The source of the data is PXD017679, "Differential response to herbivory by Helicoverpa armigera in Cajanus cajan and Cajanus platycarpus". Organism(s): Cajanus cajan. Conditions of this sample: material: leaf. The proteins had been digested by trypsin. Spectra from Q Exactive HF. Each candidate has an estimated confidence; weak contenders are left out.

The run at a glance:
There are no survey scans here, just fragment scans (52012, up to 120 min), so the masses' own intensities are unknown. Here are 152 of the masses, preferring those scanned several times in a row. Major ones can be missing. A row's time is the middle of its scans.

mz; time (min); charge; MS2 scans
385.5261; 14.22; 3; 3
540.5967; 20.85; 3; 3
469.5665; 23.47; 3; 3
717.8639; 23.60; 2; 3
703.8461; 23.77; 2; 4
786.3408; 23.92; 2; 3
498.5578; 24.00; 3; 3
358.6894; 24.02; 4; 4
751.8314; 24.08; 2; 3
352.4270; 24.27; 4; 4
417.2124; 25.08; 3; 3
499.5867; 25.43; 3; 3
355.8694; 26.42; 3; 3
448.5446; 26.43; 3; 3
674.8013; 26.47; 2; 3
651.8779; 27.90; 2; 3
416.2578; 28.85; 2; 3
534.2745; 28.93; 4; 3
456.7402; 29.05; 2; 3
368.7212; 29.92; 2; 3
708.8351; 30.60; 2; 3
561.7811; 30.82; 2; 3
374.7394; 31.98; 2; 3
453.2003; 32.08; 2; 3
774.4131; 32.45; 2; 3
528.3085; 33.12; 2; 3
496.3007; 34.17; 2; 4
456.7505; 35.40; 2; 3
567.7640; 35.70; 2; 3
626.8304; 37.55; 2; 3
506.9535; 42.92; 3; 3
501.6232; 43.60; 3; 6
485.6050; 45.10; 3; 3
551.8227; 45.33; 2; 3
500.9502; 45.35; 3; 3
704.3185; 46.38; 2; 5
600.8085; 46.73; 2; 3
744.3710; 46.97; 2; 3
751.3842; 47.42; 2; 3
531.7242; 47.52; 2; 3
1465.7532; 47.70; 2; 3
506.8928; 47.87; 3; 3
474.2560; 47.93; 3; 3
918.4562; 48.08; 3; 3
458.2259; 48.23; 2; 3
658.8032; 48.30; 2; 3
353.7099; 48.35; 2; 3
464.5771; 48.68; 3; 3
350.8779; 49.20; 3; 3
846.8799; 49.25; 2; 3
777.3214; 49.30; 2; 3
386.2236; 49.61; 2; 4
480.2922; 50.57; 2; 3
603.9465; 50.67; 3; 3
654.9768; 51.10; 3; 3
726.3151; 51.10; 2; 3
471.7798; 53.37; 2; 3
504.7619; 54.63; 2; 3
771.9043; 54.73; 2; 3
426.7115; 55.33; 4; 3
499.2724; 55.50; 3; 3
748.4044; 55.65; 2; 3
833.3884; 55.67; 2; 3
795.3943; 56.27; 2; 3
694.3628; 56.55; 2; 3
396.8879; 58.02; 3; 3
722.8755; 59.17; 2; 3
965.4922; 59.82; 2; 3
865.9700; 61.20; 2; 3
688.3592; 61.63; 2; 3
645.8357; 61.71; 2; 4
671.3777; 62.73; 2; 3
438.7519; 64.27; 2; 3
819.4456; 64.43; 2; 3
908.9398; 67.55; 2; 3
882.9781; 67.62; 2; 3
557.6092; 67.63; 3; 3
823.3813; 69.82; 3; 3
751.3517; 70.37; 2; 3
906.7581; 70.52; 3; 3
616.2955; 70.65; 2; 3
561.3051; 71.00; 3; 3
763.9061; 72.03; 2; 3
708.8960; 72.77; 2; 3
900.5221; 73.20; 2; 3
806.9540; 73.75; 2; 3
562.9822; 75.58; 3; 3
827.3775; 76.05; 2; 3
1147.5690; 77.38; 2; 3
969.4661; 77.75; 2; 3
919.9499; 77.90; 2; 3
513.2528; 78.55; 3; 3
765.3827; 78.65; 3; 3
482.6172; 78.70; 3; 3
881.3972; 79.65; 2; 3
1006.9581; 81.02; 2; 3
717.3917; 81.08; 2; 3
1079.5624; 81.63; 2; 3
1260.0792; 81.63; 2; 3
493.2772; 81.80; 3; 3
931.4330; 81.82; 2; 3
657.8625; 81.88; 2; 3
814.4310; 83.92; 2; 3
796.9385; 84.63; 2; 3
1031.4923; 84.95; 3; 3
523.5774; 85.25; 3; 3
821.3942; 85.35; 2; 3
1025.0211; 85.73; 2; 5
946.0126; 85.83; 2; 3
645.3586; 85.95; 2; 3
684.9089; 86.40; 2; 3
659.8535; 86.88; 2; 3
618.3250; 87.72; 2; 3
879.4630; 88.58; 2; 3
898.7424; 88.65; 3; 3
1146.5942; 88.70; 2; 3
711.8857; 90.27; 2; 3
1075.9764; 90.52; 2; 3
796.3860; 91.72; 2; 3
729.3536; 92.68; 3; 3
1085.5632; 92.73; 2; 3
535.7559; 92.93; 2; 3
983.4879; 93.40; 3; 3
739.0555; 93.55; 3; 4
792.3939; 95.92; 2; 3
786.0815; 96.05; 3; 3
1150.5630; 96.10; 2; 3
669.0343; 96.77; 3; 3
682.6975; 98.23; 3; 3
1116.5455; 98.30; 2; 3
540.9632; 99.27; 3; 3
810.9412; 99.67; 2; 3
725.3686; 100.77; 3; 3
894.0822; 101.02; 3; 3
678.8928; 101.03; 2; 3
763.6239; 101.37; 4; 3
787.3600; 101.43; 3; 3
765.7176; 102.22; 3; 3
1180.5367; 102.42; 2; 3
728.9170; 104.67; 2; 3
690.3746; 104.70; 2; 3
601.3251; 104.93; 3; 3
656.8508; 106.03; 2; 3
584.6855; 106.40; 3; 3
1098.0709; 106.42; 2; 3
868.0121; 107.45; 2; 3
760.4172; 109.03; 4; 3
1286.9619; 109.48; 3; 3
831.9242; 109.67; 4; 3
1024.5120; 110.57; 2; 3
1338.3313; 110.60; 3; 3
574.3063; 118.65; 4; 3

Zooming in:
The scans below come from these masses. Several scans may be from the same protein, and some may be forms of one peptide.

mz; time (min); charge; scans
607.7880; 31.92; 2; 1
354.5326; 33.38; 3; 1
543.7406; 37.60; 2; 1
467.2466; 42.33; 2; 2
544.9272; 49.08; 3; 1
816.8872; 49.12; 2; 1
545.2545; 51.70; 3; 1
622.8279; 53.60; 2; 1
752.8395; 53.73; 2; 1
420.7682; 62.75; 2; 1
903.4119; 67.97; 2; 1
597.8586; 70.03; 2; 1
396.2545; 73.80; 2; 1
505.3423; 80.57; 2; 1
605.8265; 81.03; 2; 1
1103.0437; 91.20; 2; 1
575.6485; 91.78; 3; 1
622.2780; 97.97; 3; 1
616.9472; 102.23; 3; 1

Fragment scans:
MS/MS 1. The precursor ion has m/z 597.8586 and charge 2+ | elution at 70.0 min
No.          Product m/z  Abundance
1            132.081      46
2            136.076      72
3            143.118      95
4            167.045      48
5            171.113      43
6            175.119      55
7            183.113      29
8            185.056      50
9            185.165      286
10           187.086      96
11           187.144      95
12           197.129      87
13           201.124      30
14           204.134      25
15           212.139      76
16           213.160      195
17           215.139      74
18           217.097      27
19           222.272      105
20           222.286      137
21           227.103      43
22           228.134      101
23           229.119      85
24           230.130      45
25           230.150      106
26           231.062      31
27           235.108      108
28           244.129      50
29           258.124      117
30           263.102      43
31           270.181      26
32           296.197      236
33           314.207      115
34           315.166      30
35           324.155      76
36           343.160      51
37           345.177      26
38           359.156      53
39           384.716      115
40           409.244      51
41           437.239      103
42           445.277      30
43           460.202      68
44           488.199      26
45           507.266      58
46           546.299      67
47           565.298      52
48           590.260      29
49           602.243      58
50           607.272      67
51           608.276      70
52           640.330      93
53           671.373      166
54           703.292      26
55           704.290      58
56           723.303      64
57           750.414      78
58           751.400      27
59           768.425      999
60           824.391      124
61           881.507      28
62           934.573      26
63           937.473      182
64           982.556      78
First choice: VITLPPEIQGK (very high)
Protein: Anion-transporting ATPase-like domain-containing protein (KK1_045994, A0A151QSE4)
Peaks accounted for:
- y2, 204.134
- y4, 445.277
- y6, 671.373
- y7, 768.425
- y7^2, 384.716
- y8, 881.507
- y9, 982.556
- b2, 213.160
- b3, 314.207
- y3-NH3, 315.166
- y7-H2O, 750.414
- y7-NH3, 751.400
- b3-H2O, 296.197
- a2, 185.165
- int IT-CO, 187.144
- int IT-H2O, 197.129
- int IT, 215.139
- int PE, 227.103
- int PPE, 324.155
- int TLPP, 409.244
- int LPPE, 437.239
- int PPEIQ, 565.298

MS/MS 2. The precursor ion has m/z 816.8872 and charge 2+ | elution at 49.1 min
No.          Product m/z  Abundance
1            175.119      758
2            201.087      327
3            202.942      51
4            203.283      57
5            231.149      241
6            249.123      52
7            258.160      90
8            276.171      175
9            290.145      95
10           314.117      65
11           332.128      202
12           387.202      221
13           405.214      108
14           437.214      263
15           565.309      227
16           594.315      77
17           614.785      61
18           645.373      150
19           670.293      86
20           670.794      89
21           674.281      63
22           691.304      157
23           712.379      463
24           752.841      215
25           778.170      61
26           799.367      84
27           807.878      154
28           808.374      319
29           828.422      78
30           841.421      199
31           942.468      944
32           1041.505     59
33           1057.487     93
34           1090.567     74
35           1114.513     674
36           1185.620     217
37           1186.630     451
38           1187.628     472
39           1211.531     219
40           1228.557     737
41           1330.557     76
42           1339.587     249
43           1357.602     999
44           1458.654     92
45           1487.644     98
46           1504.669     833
First choice: KFENGDTEFKFDR (very high)
Protein: Early nodulin-like protein 2 (KK1_028149, A0A151S5I7)
Peaks accounted for:
- y1, 175.119
- y2, 290.145
- y3, 437.214
- y4, 565.309
- y5, 712.379
- y6, 841.421
- y7, 942.468
- y8, 1057.487
- y9, 1114.513
- y10, 1228.557
- y10^2, 614.785
- y11, 1357.602
- y12, 1504.669
- y12^2, 752.841
- b2, 276.171
- b3, 405.214
- b6, 691.304
- b12, 1458.654
- y10-NH3, 1211.531
- y11-H2O, 1339.587
- y11-H2O^2, 670.293
- y11-NH3^2, 670.794
- y12-NH3, 1487.644
- b2-H2O, 258.160
- b3-H2O, 387.202
- b6-NH3, 674.281
- precursor-H2O^2, 807.878
- precursor-NH3^2, 808.374

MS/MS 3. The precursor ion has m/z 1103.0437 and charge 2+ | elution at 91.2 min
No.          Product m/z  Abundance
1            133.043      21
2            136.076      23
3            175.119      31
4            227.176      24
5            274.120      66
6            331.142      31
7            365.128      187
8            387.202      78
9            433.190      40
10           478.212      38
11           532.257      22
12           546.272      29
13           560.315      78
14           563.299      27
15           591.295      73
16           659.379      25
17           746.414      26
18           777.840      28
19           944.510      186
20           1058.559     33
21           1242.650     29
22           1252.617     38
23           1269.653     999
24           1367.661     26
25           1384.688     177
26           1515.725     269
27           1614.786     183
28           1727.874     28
First choice: FGC(cam)LLVMDPNNPTSVNSALR (very high)
Protein: Anion-transporting ATPase-like domain-containing protein (KK1_045994, A0A151QSE4)
Peaks accounted for:
- y1, 175.119
- y5, 560.315
- y6, 659.379
- y7, 746.414
- y9, 944.510
- y10, 1058.559
- y12, 1269.653
- y13, 1384.688
- y14, 1515.725
- y15, 1614.786
- y16, 1727.874
- b3, 365.128
- b4, 478.212
- b5, 591.295
- y12-NH3, 1252.617
- y13-NH3, 1367.661
- a5, 563.299
- int LL, 227.176
- int C(cam)L, 274.120
- int GC(cam)L, 331.142
- immonium C(cam), 133.043

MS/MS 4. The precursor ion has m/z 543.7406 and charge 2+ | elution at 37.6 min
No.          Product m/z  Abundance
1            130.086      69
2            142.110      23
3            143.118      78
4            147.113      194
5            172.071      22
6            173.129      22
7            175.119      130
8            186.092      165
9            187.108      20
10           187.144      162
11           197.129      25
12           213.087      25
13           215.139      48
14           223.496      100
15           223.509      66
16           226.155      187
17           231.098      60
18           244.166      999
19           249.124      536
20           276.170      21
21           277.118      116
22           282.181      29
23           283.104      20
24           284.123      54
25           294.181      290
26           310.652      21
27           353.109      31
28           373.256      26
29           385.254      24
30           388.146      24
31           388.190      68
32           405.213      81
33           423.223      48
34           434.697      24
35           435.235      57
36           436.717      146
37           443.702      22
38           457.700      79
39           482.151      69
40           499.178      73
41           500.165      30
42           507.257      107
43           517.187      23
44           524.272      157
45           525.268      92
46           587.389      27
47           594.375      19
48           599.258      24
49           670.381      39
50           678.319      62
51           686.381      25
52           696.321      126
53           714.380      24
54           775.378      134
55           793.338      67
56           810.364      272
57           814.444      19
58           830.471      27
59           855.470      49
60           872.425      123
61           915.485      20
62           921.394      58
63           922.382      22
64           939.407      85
First choice: FENGDTEFK (very high)
Protein: Early nodulin-like protein 2 (KK1_028149, A0A151S5I7)
Peaks accounted for:
- y1, 147.113
- y2, 294.181
- y3, 423.223
- y4, 524.272
- y6, 696.321
- y7, 810.364
- y8, 939.407
- b2, 277.118
- y1-NH3, 130.086
- y2-H2O, 276.170
- y3-H2O, 405.213
- y7-NH3, 793.338
- y8-H2O, 921.394
- y8-NH3, 922.382
- a2, 249.124
- int NGDT, 388.146

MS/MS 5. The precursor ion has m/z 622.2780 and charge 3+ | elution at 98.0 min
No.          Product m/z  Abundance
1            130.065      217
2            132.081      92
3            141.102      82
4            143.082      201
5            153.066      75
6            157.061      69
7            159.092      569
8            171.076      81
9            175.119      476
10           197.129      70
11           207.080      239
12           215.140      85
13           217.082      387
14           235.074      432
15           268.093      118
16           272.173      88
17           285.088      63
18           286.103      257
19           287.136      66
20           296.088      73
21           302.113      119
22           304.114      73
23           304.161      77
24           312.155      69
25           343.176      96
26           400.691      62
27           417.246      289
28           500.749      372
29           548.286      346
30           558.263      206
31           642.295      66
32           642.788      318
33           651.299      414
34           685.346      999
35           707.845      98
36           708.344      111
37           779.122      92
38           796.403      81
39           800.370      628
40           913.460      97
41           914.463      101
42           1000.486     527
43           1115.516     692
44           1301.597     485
First choice: M(ox)SSEIWDSLDHMLER (very high)
Protein: Anion-transporting ATPase-like domain-containing protein (KK1_045994, A0A151QSE4)
Peaks accounted for:
- y1, 175.119
- y2, 304.161
- y3, 417.246
- y4, 548.286
- y5, 685.346
- y5^2, 343.176
- y6, 800.370
- y6^2, 400.691
- y7, 913.460
- y8, 1000.486
- y8^2, 500.749
- y9, 1115.516
- y9^2, 558.263
- y10, 1301.597
- y10^2, 651.299
- y11^2, 707.845
- b2, 235.074
- y2-NH3, 287.136
- y10-H2O^2, 642.295
- y10-NH3^2, 642.788
- b2-CH4SO, 171.076
- a2, 207.080
- int SE, 217.082
- int SSE-H2O, 286.103
- int WD, 302.113
- int SSE, 304.114
- immonium W, 159.092
- y11^2 13C, 708.344
- y7 13C, 914.463

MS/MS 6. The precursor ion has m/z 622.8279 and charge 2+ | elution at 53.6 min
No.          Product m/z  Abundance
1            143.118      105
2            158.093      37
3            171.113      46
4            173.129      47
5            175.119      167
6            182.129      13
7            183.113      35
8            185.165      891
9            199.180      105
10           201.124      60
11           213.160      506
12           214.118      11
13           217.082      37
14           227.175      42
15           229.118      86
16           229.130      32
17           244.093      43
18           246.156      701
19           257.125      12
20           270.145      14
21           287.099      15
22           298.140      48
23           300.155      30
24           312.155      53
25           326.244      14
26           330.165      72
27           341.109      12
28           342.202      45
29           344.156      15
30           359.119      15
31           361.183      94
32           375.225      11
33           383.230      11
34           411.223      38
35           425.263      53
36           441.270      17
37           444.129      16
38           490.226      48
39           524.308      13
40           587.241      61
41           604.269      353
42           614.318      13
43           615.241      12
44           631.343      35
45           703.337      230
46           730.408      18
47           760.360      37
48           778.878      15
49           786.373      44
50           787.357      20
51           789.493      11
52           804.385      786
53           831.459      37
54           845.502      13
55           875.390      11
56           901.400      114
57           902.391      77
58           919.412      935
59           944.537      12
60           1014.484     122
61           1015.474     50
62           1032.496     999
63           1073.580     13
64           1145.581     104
First choice: VLLDTVNEDAR (very high)
Protein: Anion-transporting ATPase-like domain-containing protein (KK1_045994, A0A151QSE4)
Peaks accounted for:
- y1, 175.119
- y2, 246.156
- y3, 361.183
- y4, 490.226
- y5, 604.269
- y6, 703.337
- y7, 804.385
- y8, 919.412
- y9, 1032.496
- y10, 1145.581
- b2, 213.160
- b3, 326.244
- b4, 441.270
- y1-NH3, 158.093
- y2-NH3, 229.130
- y3-NH3, 344.156
- y5-NH3, 587.241
- y7-H2O, 786.373
- y7-NH3, 787.357
- y8-H2O, 901.400
- y8-NH3, 902.391
- y9-H2O, 1014.484
- y9-NH3, 1015.474
- b5-H2O, 524.308
- a2, 185.165
- precursor-NH3^2, 614.318
- int TV-CO, 173.129
- int TV-H2O, 183.113
- int LL-CO, 199.180
- int TV, 201.124
- int VN, 214.118
- int DT, 217.082
- int LL, 227.175
- int LD, 229.118
- int NE, 244.093
- int LDT-H2O, 312.155
- int LDT, 330.165
- int NED-H2O, 341.109
- int LLD, 342.202
- int NED, 359.119
Looks chimeric with: AVELTVQQVEK, 2+, precursor 622.35. Ions: b2 171.113, b3 300.155, y3 375.225, y5 631.343, y6 730.408, y7 831.459, y8 944.537, y9 1073.580

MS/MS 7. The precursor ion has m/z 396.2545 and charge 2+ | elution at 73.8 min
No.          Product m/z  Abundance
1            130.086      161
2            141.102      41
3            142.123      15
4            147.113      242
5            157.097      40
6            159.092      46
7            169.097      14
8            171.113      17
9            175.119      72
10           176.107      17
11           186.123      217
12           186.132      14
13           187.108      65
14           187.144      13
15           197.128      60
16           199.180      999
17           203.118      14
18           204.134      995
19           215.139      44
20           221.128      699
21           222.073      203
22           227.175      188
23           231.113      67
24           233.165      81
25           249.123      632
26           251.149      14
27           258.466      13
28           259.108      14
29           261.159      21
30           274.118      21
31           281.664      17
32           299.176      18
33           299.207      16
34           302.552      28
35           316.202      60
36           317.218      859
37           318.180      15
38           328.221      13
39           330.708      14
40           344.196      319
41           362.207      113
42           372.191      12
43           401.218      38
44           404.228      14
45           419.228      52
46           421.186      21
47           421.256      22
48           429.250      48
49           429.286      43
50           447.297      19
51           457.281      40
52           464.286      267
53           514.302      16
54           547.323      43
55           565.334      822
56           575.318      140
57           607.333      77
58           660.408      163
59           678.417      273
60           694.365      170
First choice: LLTFLGK (very high)
Protein: Anion-transporting ATPase-like domain-containing protein (KK1_045994, A0A151QSE4)
Peaks accounted for:
- y1, 147.113
- y2, 204.134
- y3, 317.218
- y4, 464.286
- y5, 565.334
- y6, 678.417
- b2, 227.175
- b3, 328.221
- y1-NH3, 130.086
- y2-H2O, 186.123
- y2-NH3, 187.108
- y3-H2O, 299.207
- y5-H2O, 547.323
- y6-H2O, 660.408
- y6-H2O^2, 330.708
- b4-H2O, 457.281
- a2, 199.180
- int LG, 171.113
- int LT-CO, 187.144
- int LT-H2O, 197.128
- int LT, 215.139
- int TF-CO, 221.128
- int TF-H2O, 231.113
- int FL-CO, 233.165
- int TF, 249.123
- int FL, 261.159
- int FLG, 318.180
- int LTF-H2O, 344.196
- int LTF, 362.207
- int TFLG, 419.228

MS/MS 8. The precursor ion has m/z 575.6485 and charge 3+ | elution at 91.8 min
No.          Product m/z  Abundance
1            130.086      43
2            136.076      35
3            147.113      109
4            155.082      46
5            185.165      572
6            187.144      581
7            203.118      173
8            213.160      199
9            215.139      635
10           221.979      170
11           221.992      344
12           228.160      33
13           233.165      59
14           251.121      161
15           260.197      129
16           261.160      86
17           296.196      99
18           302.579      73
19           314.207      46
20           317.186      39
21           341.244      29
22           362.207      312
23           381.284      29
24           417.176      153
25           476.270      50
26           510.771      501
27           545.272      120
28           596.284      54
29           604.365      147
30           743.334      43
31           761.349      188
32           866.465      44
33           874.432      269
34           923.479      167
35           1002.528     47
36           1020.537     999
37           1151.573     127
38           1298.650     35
First choice: LVTLFMPGFDKSEIK (very high)
Protein: Anion-transporting ATPase-like domain-containing protein (KK1_045994, A0A151QSE4)
Peaks accounted for:
- y1, 147.113
- y2, 260.197
- y4, 476.270
- y5, 604.365
- y7, 866.465
- y8, 923.479
- y9, 1020.537
- y9^2, 510.771
- y10, 1151.573
- y11, 1298.650
- b2, 213.160
- b3, 314.207
- y1-NH3, 130.086
- y9-H2O, 1002.528
- b3-H2O, 296.196
- a2, 185.165
- int PG, 155.082
- int TL-CO, 187.144
- int TL, 215.139
- int LF-CO, 233.165
- int LF, 261.160
- int TLF, 362.207
- int PGFD, 417.176
- int PGFDK, 545.272

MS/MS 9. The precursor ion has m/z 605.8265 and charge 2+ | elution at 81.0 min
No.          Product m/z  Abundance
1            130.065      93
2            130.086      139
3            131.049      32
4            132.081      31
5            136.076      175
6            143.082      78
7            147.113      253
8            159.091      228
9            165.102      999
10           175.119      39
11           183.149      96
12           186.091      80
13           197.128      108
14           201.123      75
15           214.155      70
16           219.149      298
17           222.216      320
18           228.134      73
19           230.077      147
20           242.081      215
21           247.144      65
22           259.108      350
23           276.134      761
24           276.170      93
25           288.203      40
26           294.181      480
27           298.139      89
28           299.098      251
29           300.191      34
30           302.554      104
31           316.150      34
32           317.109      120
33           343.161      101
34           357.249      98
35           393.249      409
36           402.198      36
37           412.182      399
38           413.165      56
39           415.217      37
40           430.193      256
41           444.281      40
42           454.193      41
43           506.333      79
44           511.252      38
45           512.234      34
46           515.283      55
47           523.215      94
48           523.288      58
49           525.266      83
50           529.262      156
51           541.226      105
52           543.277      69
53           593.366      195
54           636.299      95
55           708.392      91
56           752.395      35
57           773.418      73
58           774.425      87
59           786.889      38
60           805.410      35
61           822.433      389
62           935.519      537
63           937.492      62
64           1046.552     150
First choice: FQINDSIVFK (very high)
Protein: Early nodulin-like protein 2 (KK1_028149, A0A151S5I7)
Peaks accounted for:
- y1, 147.113
- y2, 294.181
- y3, 393.249
- y4, 506.333
- y5, 593.366
- y6, 708.392
- y7, 822.433
- y8, 935.519
- b2, 276.134
- y1-NH3, 130.086
- y2-H2O, 276.170
- y7-NH3, 805.410
- y9-NH3, 1046.552
- y9-H2O^2, 523.288
- b2-NH3, 259.108
- int DSI-H2O, 298.139
- int NDS-H2O, 299.098
- int SIV, 300.191
- int DSI, 316.150
- int NDS, 317.109
- int IND, 343.161
- int DSIV, 415.217
- int INDS, 430.193

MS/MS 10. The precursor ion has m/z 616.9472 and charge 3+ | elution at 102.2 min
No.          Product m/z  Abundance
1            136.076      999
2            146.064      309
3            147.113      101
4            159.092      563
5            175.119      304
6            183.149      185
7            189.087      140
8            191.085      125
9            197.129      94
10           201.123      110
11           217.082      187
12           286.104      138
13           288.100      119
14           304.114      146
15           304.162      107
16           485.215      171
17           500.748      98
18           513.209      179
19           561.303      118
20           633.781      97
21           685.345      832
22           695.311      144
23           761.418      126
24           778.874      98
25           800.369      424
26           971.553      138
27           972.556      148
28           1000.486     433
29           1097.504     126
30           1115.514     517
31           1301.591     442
Relative to scan 5, this peptide measures about 15.99 Da lighter. Shared peaks include that scan's y1, y2, y5, y6, y8, y8^2, y9 and y10.
First choice: MSSEIWDSLDHMLER (very high)
Protein: Anion-transporting ATPase-like domain-containing protein (KK1_045994, A0A151QSE4)
Peaks accounted for:
- y1, 175.119
- y2, 304.162
- y5, 685.345
- y6, 800.369
- y8, 1000.486
- y8^2, 500.748
- y9, 1115.514
- y10, 1301.591
- y9-H2O, 1097.504
- b3-H2O, 288.100
- a2, 191.085
- int SE-CO, 189.087
- int SL, 201.123
- int SE, 217.082
- int SSE-H2O, 286.104
- int SSE, 304.114
- immonium W, 159.092

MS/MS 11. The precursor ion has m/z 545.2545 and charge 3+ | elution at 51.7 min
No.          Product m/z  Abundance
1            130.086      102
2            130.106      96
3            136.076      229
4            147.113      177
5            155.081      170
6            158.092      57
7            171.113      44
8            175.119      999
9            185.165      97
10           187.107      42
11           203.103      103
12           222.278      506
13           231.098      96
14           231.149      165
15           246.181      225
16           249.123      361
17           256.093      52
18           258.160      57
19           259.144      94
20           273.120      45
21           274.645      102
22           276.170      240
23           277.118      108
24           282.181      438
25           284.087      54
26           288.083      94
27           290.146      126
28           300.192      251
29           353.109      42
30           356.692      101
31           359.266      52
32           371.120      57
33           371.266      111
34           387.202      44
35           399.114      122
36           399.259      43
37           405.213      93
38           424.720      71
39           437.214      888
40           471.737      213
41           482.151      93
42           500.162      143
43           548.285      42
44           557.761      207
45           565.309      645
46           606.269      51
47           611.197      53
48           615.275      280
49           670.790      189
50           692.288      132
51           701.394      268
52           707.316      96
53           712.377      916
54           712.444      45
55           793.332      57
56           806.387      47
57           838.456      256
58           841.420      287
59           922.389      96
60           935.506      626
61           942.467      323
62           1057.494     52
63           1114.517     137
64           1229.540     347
Relative to scan 2, the neutral mass is about 0.98 Da heavier. The peaks in common include that scan's y2, y3, y4, y5, y6, y7, y8 and y9. Shifted by that mass, divided by the ion's charge: scan 2's b6 to 692.288, y10 to 1229.540, y10^2 to 615.275.
First choice: KFEN(deam)GDTEFKFDR (very high)
Protein: Early nodulin-like protein 2 (KK1_028149, A0A151S5I7)
Peaks accounted for:
- y1, 175.119
- y2, 290.146
- y3, 437.214
- y4, 565.309
- y5, 712.377
- y5^2, 356.692
- y6, 841.420
- y7, 942.467
- y7^2, 471.737
- y8, 1057.494
- y9, 1114.517
- y9^2, 557.761
- y10, 1229.540
- y10^2, 615.275
- b2, 276.170
- b3, 405.213
- b6, 692.288
- b7, 793.332
- y1-NH3, 158.092
- y2-NH3, 273.120
- y4-NH3, 548.285
- y4-NH3^2, 274.645
- y10-H2O^2, 606.269
- y11-H2O^2, 670.790
- b2-H2O, 258.160
- b2-NH3, 259.144
- b3-H2O, 387.202
- int TE-CO, 203.103
- int TE, 231.098
- int FE-CO, 249.123
- int FE, 277.118
- int N(deam)GD, 288.083

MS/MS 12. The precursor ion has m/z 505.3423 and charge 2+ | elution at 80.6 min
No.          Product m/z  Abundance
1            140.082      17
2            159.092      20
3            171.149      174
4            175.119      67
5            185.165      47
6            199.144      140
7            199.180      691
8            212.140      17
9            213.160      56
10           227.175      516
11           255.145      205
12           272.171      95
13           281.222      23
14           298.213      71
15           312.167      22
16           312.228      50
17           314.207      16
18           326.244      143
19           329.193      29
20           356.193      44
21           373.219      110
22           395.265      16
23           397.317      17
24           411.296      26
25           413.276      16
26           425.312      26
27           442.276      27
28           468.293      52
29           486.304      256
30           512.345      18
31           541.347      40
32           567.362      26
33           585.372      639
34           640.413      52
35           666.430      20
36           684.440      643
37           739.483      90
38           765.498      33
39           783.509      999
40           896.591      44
First choice: LIVVVLTPR (very high)
Protein: Early nodulin-like protein 2 (KK1_028149, A0A151S5I7)
Peaks accounted for:
- y1, 175.119
- y2, 272.171
- y3, 373.219
- y4, 486.304
- y5, 585.372
- y6, 684.440
- y7, 783.509
- y8, 896.591
- b2, 227.175
- b3, 326.244
- b4, 425.312
- y2-NH3, 255.145
- y3-NH3, 356.193
- y4-H2O, 468.293
- y5-H2O, 567.362
- y6-H2O, 666.430
- y7-H2O, 765.498
- a2, 199.180
- a4, 397.317
- int VV-CO, 171.149
- int IV-CO, 185.165
- int VV, 199.144
- int IV, 213.160
- int VVV, 298.213
- int IVV, 312.228
- int VLT, 314.207
- int IVVV, 411.296
- int VVLT, 413.276

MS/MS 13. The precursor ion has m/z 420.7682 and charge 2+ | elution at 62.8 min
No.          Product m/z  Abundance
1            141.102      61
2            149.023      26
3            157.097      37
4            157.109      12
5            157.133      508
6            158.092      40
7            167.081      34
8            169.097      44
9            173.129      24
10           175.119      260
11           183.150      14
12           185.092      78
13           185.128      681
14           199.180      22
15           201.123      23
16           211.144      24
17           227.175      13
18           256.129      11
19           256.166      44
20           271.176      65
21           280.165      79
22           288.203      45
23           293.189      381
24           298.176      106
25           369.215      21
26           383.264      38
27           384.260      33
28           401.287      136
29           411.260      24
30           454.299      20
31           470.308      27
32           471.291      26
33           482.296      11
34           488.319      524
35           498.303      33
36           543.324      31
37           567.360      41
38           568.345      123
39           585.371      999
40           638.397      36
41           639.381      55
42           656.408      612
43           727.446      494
First choice: LAAPSLLR (very high)
Protein: Anion-transporting ATPase-like domain-containing protein (KK1_045994, A0A151QSE4)
Peaks accounted for:
- y1, 175.119
- y2, 288.203
- y3, 401.287
- y4, 488.319
- y5, 585.371
- y5^2, 293.189
- y6, 656.408
- y7, 727.446
- b2, 185.128
- b3, 256.166
- y1-H2O, 157.109
- y1-NH3, 158.092
- y2-NH3, 271.176
- y3-NH3, 384.260
- y4-H2O, 470.308
- y4-NH3, 471.291
- y5-H2O, 567.360
- y5-NH3, 568.345
- y6-H2O, 638.397
- y6-NH3, 639.381
- a2, 157.133
- int AP-CO, 141.102
- int PS-CO, 157.097
- int PS-H2O, 167.081
- int AP, 169.097
- int SL-CO, 173.129
- int PS, 185.092
- int LL-CO, 199.180
- int SL, 201.123
- int LL, 227.175
- int APS, 256.129
- int PSL-H2O, 280.165
- int PSL, 298.176
- int APSL, 369.215
- int PSLL, 411.260

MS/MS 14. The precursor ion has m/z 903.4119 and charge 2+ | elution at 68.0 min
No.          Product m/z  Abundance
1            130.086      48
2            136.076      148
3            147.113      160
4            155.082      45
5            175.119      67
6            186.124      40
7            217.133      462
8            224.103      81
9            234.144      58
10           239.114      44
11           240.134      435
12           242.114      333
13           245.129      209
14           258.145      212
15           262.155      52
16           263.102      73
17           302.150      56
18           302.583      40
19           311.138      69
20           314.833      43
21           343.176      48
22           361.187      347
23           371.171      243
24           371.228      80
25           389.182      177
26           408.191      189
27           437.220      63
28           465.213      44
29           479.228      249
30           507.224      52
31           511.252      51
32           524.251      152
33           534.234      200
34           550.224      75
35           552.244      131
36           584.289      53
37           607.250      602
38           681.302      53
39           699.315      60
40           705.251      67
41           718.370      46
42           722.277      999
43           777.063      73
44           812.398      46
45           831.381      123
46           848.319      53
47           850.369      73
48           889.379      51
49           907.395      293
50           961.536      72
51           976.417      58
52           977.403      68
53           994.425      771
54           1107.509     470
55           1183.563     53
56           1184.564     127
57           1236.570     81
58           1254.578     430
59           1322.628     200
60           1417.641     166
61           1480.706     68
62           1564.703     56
First choice: SGPFYFISGKDGNC(cam)EK (high); else SGPFYFISGKGDNC(cam)EK (very low)
Protein: Early nodulin-like protein 2 (KK1_028149, A0A151S5I7)
Peaks accounted for, assuming the first:
- y1, 147.113
- y4, 550.224
- y5, 607.250
- y6, 722.277
- y7, 850.369
- y8, 907.395
- y9, 994.425
- y10, 1107.509
- y11, 1254.578
- y12, 1417.641
- y13, 1564.703
- y14^2, 831.381
- b3, 242.114
- b4, 389.182
- b5, 552.244
- b6, 699.315
- b7, 812.398
- y1-NH3, 130.086
- y2-H2O, 258.145
- y6-NH3, 705.251
- y8-H2O, 889.379
- y9-H2O, 976.417
- y9-NH3, 977.403
- y11-H2O, 1236.570
- b3-H2O, 224.103
- b4-H2O, 371.171
- b5-H2O, 534.234
- b6-H2O, 681.302
- a4, 361.187
- a5, 524.251
- int GP, 155.082
- int GK, 186.124
- int PF-CO, 217.133
- int PF, 245.129
- int GPF, 302.150
- int FY, 311.138
- int PFY, 408.191
- int GPFY, 465.213
- int YFIS, 511.252
- immonium Y, 136.076

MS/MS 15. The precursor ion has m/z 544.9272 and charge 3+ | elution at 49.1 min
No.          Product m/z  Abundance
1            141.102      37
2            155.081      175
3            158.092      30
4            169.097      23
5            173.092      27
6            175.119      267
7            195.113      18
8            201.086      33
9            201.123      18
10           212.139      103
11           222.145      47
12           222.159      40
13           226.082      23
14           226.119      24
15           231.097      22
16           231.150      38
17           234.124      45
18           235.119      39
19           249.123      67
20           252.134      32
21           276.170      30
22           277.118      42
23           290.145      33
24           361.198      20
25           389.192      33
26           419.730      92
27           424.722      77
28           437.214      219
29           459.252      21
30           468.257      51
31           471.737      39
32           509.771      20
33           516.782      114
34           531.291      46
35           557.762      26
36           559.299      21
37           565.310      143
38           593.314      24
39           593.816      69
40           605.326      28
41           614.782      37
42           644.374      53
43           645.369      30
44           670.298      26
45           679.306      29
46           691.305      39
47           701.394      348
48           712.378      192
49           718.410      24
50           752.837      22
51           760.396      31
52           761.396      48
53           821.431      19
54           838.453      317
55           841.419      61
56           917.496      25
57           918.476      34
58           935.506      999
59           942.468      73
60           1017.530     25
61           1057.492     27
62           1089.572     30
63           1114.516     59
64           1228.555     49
Same neutral mass as scan 2, at another charge and at about the same time. Recurring here: that scan's y5, y6, y7, y8, y9, y10, y10^2 and y12^2.
First choice: KFENGDTEFKFDR (very high)
Protein: Early nodulin-like protein 2 (KK1_028149, A0A151S5I7)
Peaks accounted for:
- y1, 175.119
- y2, 290.145
- y3, 437.214
- y4, 565.310
- y5, 712.378
- y6, 841.419
- y7, 942.468
- y7^2, 471.737
- y8, 1057.492
- y9, 1114.516
- y9^2, 557.762
- y10, 1228.555
- y10^2, 614.782
- y11^2, 679.306
- y12^2, 752.837
- b2, 276.170
- b6, 691.305
- y1-NH3, 158.092
- y11-H2O^2, 670.298

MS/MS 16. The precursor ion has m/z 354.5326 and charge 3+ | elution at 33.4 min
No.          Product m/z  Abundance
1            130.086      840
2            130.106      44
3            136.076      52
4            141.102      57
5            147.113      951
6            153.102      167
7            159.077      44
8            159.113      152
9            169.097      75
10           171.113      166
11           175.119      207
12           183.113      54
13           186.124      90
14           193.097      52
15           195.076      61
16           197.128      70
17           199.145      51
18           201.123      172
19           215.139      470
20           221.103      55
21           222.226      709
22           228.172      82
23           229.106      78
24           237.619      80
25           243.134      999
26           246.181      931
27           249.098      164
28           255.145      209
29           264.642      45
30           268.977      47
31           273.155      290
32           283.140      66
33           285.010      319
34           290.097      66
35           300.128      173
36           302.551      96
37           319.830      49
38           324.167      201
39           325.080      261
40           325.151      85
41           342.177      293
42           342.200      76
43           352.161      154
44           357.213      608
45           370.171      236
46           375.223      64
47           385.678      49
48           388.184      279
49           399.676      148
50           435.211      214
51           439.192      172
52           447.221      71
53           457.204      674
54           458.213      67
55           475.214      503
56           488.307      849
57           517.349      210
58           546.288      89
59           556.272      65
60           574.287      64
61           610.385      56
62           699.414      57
First choice: KGSDSVLEVK (very high)
Protein: Early nodulin-like protein 2 (KK1_028149, A0A151S5I7)
Peaks accounted for:
- y1, 147.113
- y2, 246.181
- y3, 375.223
- y4, 488.307
- b2, 186.124
- b3, 273.155
- b4, 388.184
- b5, 475.214
- b6, 574.287
- y1-NH3, 130.086
- y2-H2O, 228.172
- y3-H2O, 357.213
- b2-NH3, 169.097
- b3-H2O, 255.145
- b4-H2O, 370.171
- b5-H2O, 457.204
- b5-H2O^2, 229.106
- b6-H2O, 556.272
- a5, 447.221
- a6, 546.288
- int LE-CO, 215.139
- int LE, 243.134
- int SDS, 290.097
- int VLE, 342.200

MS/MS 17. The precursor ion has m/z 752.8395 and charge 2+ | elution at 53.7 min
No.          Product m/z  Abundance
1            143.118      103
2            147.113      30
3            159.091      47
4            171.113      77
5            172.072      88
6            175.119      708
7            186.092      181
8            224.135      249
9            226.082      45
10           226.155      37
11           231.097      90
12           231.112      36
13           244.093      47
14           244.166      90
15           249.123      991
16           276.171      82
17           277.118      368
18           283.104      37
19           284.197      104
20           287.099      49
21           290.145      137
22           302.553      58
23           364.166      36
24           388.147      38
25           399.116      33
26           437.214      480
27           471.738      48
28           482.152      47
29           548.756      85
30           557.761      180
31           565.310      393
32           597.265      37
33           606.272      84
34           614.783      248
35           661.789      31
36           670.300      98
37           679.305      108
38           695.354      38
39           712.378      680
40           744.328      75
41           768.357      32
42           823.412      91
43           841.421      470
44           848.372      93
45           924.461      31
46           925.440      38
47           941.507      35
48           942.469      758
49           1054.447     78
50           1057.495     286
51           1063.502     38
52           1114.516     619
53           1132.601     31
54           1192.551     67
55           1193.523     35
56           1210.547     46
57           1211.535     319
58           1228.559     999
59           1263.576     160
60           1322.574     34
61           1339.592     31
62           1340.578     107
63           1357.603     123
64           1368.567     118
Against scan 15, this peptide measures about 128.10 Da lighter. Recurring here: scan 15's y7, y7^2, y8, y9, y9^2, y10, y10^2 and y11^2.
First choice: FENGDTEFKFDR (very high)
Protein: Early nodulin-like protein 2 (KK1_028149, A0A151S5I7)
Peaks accounted for:
- y1, 175.119
- y2, 290.145
- y3, 437.214
- y4, 565.310
- y5, 712.378
- y6, 841.421
- y7, 942.469
- y7^2, 471.738
- y8, 1057.495
- y9, 1114.516
- y9^2, 557.761
- y10, 1228.559
- y10^2, 614.783
- y11, 1357.603
- y11^2, 679.305
- b2, 277.118
- y5-NH3, 695.354
- y6-H2O, 823.412
- y7-H2O, 924.461
- y7-NH3, 925.440
- y9-H2O^2, 548.756
- y10-H2O, 1210.547
- y10-NH3, 1211.535
- y10-NH3^2, 606.272
- y11-H2O, 1339.592
- y11-NH3, 1340.578
- y11-H2O^2, 670.300
- a2, 249.123
- precursor-NH3^2, 744.328
- int NG, 172.072
- int EN-H2O, 226.082
- int TE, 231.097
- int EN, 244.093
- int FK, 276.171
- int NGD, 287.099
- int NGDT, 388.147

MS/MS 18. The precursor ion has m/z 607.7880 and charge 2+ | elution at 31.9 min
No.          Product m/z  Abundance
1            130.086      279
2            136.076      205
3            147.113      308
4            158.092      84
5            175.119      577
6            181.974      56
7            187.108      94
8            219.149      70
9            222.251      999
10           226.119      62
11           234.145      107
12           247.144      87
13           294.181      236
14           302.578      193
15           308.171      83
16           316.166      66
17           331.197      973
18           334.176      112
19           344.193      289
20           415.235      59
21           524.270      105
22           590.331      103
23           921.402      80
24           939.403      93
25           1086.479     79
Compared with scan 4, the neutral mass is about 128.09 Da heavier. The peaks in common include that scan's y1, y2, y4 and y8.
First choice: KFENGDTEFK (high)
Protein: Early nodulin-like protein 2 (KK1_028149, A0A151S5I7)
Peaks accounted for:
- y1, 147.113
- y2, 294.181
- y4, 524.270
- y8, 939.403
- y9, 1086.479
- b8, 921.402
- y1-NH3, 130.086

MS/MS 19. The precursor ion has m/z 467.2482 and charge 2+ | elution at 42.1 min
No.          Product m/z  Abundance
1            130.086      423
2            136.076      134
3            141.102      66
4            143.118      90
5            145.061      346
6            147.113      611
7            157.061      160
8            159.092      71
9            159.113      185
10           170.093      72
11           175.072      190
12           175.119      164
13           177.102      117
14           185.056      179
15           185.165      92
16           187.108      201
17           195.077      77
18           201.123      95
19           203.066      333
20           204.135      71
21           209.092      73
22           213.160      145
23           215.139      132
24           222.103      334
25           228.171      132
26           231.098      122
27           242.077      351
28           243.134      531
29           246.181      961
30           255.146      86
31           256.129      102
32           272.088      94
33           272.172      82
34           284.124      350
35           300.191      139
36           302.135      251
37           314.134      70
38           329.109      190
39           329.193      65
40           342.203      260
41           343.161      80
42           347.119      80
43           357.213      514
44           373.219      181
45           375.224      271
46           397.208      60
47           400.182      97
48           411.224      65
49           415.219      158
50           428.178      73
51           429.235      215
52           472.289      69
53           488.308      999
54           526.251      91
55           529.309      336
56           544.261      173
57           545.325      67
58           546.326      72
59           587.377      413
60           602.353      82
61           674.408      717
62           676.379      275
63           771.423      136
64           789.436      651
Compared with scan 16, the neutral mass is about 128.09 Da lighter. The peaks in common include scan 16's y1, y2, y3 and y4. Moved by the same mass: scan 16's b3 to 145.061 (b2 here), b5 to 347.119 (b4 here).
First choice: GSDSVLEVK (very high)
Protein: Early nodulin-like protein 2 (KK1_028149, A0A151S5I7)
Peaks accounted for:
- y1, 147.113
- y2, 246.181
- y3, 375.224
- y4, 488.308
- y5, 587.377
- y6, 674.408
- y7, 789.436
- b2, 145.061
- b4, 347.119
- y1-NH3, 130.086
- y2-H2O, 228.171
- y3-H2O, 357.213
- y6-NH3^2, 329.193
- y7-H2O, 771.423
- b3-H2O, 242.077
- b4-H2O, 329.109
- b5-H2O, 428.178
- int SV-CO, 159.113
- int SD-CO, 175.072
- int SD-H2O, 185.056
- int VL-CO, 185.165
- int SV, 187.108
- int SD, 203.066
- int VL, 213.160
- int LE-CO, 215.139
- int LE, 243.134
- int DSV-H2O, 284.124
- int SVL, 300.191
- int DSV, 302.135
- int VLE, 342.203
- int DSVL, 415.219
- int SVLE, 429.235

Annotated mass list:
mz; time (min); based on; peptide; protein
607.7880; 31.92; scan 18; KFENGDTEFK; Early nodulin-like protein 2 (A0A151S5I7)
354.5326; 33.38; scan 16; KGSDSVLEVK; Early nodulin-like protein 2 (A0A151S5I7)
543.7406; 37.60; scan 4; FENGDTEFK; Early nodulin-like protein 2 (A0A151S5I7)
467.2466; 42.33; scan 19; GSDSVLEVK; Early nodulin-like protein 2 (A0A151S5I7)
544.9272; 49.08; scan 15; KFENGDTEFKFDR; Early nodulin-like protein 2 (A0A151S5I7)
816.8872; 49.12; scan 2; KFENGDTEFKFDR; Early nodulin-like protein 2 (A0A151S5I7)
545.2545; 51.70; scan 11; KFEN(deam)GDTEFKFDR; Early nodulin-like protein 2 (A0A151S5I7)
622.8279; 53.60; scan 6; VLLDTVNEDAR; Anion-transporting ATPase-like domain-containing protein (A0A151QSE4)
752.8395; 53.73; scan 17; FENGDTEFKFDR; Early nodulin-like protein 2 (A0A151S5I7)
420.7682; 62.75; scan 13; LAAPSLLR; Anion-transporting ATPase-like domain-containing protein (A0A151QSE4)
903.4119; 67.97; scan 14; SGPFYFISGKDGNC(cam)EK; Early nodulin-like protein 2 (A0A151S5I7)
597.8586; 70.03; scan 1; VITLPPEIQGK; Anion-transporting ATPase-like domain-containing protein (A0A151QSE4)
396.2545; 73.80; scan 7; LLTFLGK; Anion-transporting ATPase-like domain-containing protein (A0A151QSE4)
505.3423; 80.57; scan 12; LIVVVLTPR; Early nodulin-like protein 2 (A0A151S5I7)
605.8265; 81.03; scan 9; FQINDSIVFK; Early nodulin-like protein 2 (A0A151S5I7)
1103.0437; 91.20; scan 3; FGC(cam)LLVMDPNNPTSVNSALR; Anion-transporting ATPase-like domain-containing protein (A0A151QSE4)
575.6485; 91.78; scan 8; LVTLFMPGFDKSEIK; Anion-transporting ATPase-like domain-containing protein (A0A151QSE4)
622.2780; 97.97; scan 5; M(ox)SSEIWDSLDHMLER; Anion-transporting ATPase-like domain-containing protein (A0A151QSE4)
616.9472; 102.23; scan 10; MSSEIWDSLDHMLER; Anion-transporting ATPase-like domain-containing protein (A0A151QSE4)

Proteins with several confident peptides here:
- Scans 1, 3, 5, 6, 7, 8, 10 and 13: 7 peptides of Anion-transporting ATPase-like domain-containing protein (KK1_045994, A0A151QSE4). These scans cover residues 31-37, 206-213, 232-246, 257-276, 333-343, 368-382 and 402-412 of its 428 residues.
- Scans 2, 4, 9, 11, 12, 14, 15, 16, 17, 18 and 19: 9 peptides of Early nodulin-like protein 2 (KK1_028149, A0A151S5I7). These scans cover residues 49-58, 61-70, 85-113 and 117-125 of its 285 residues.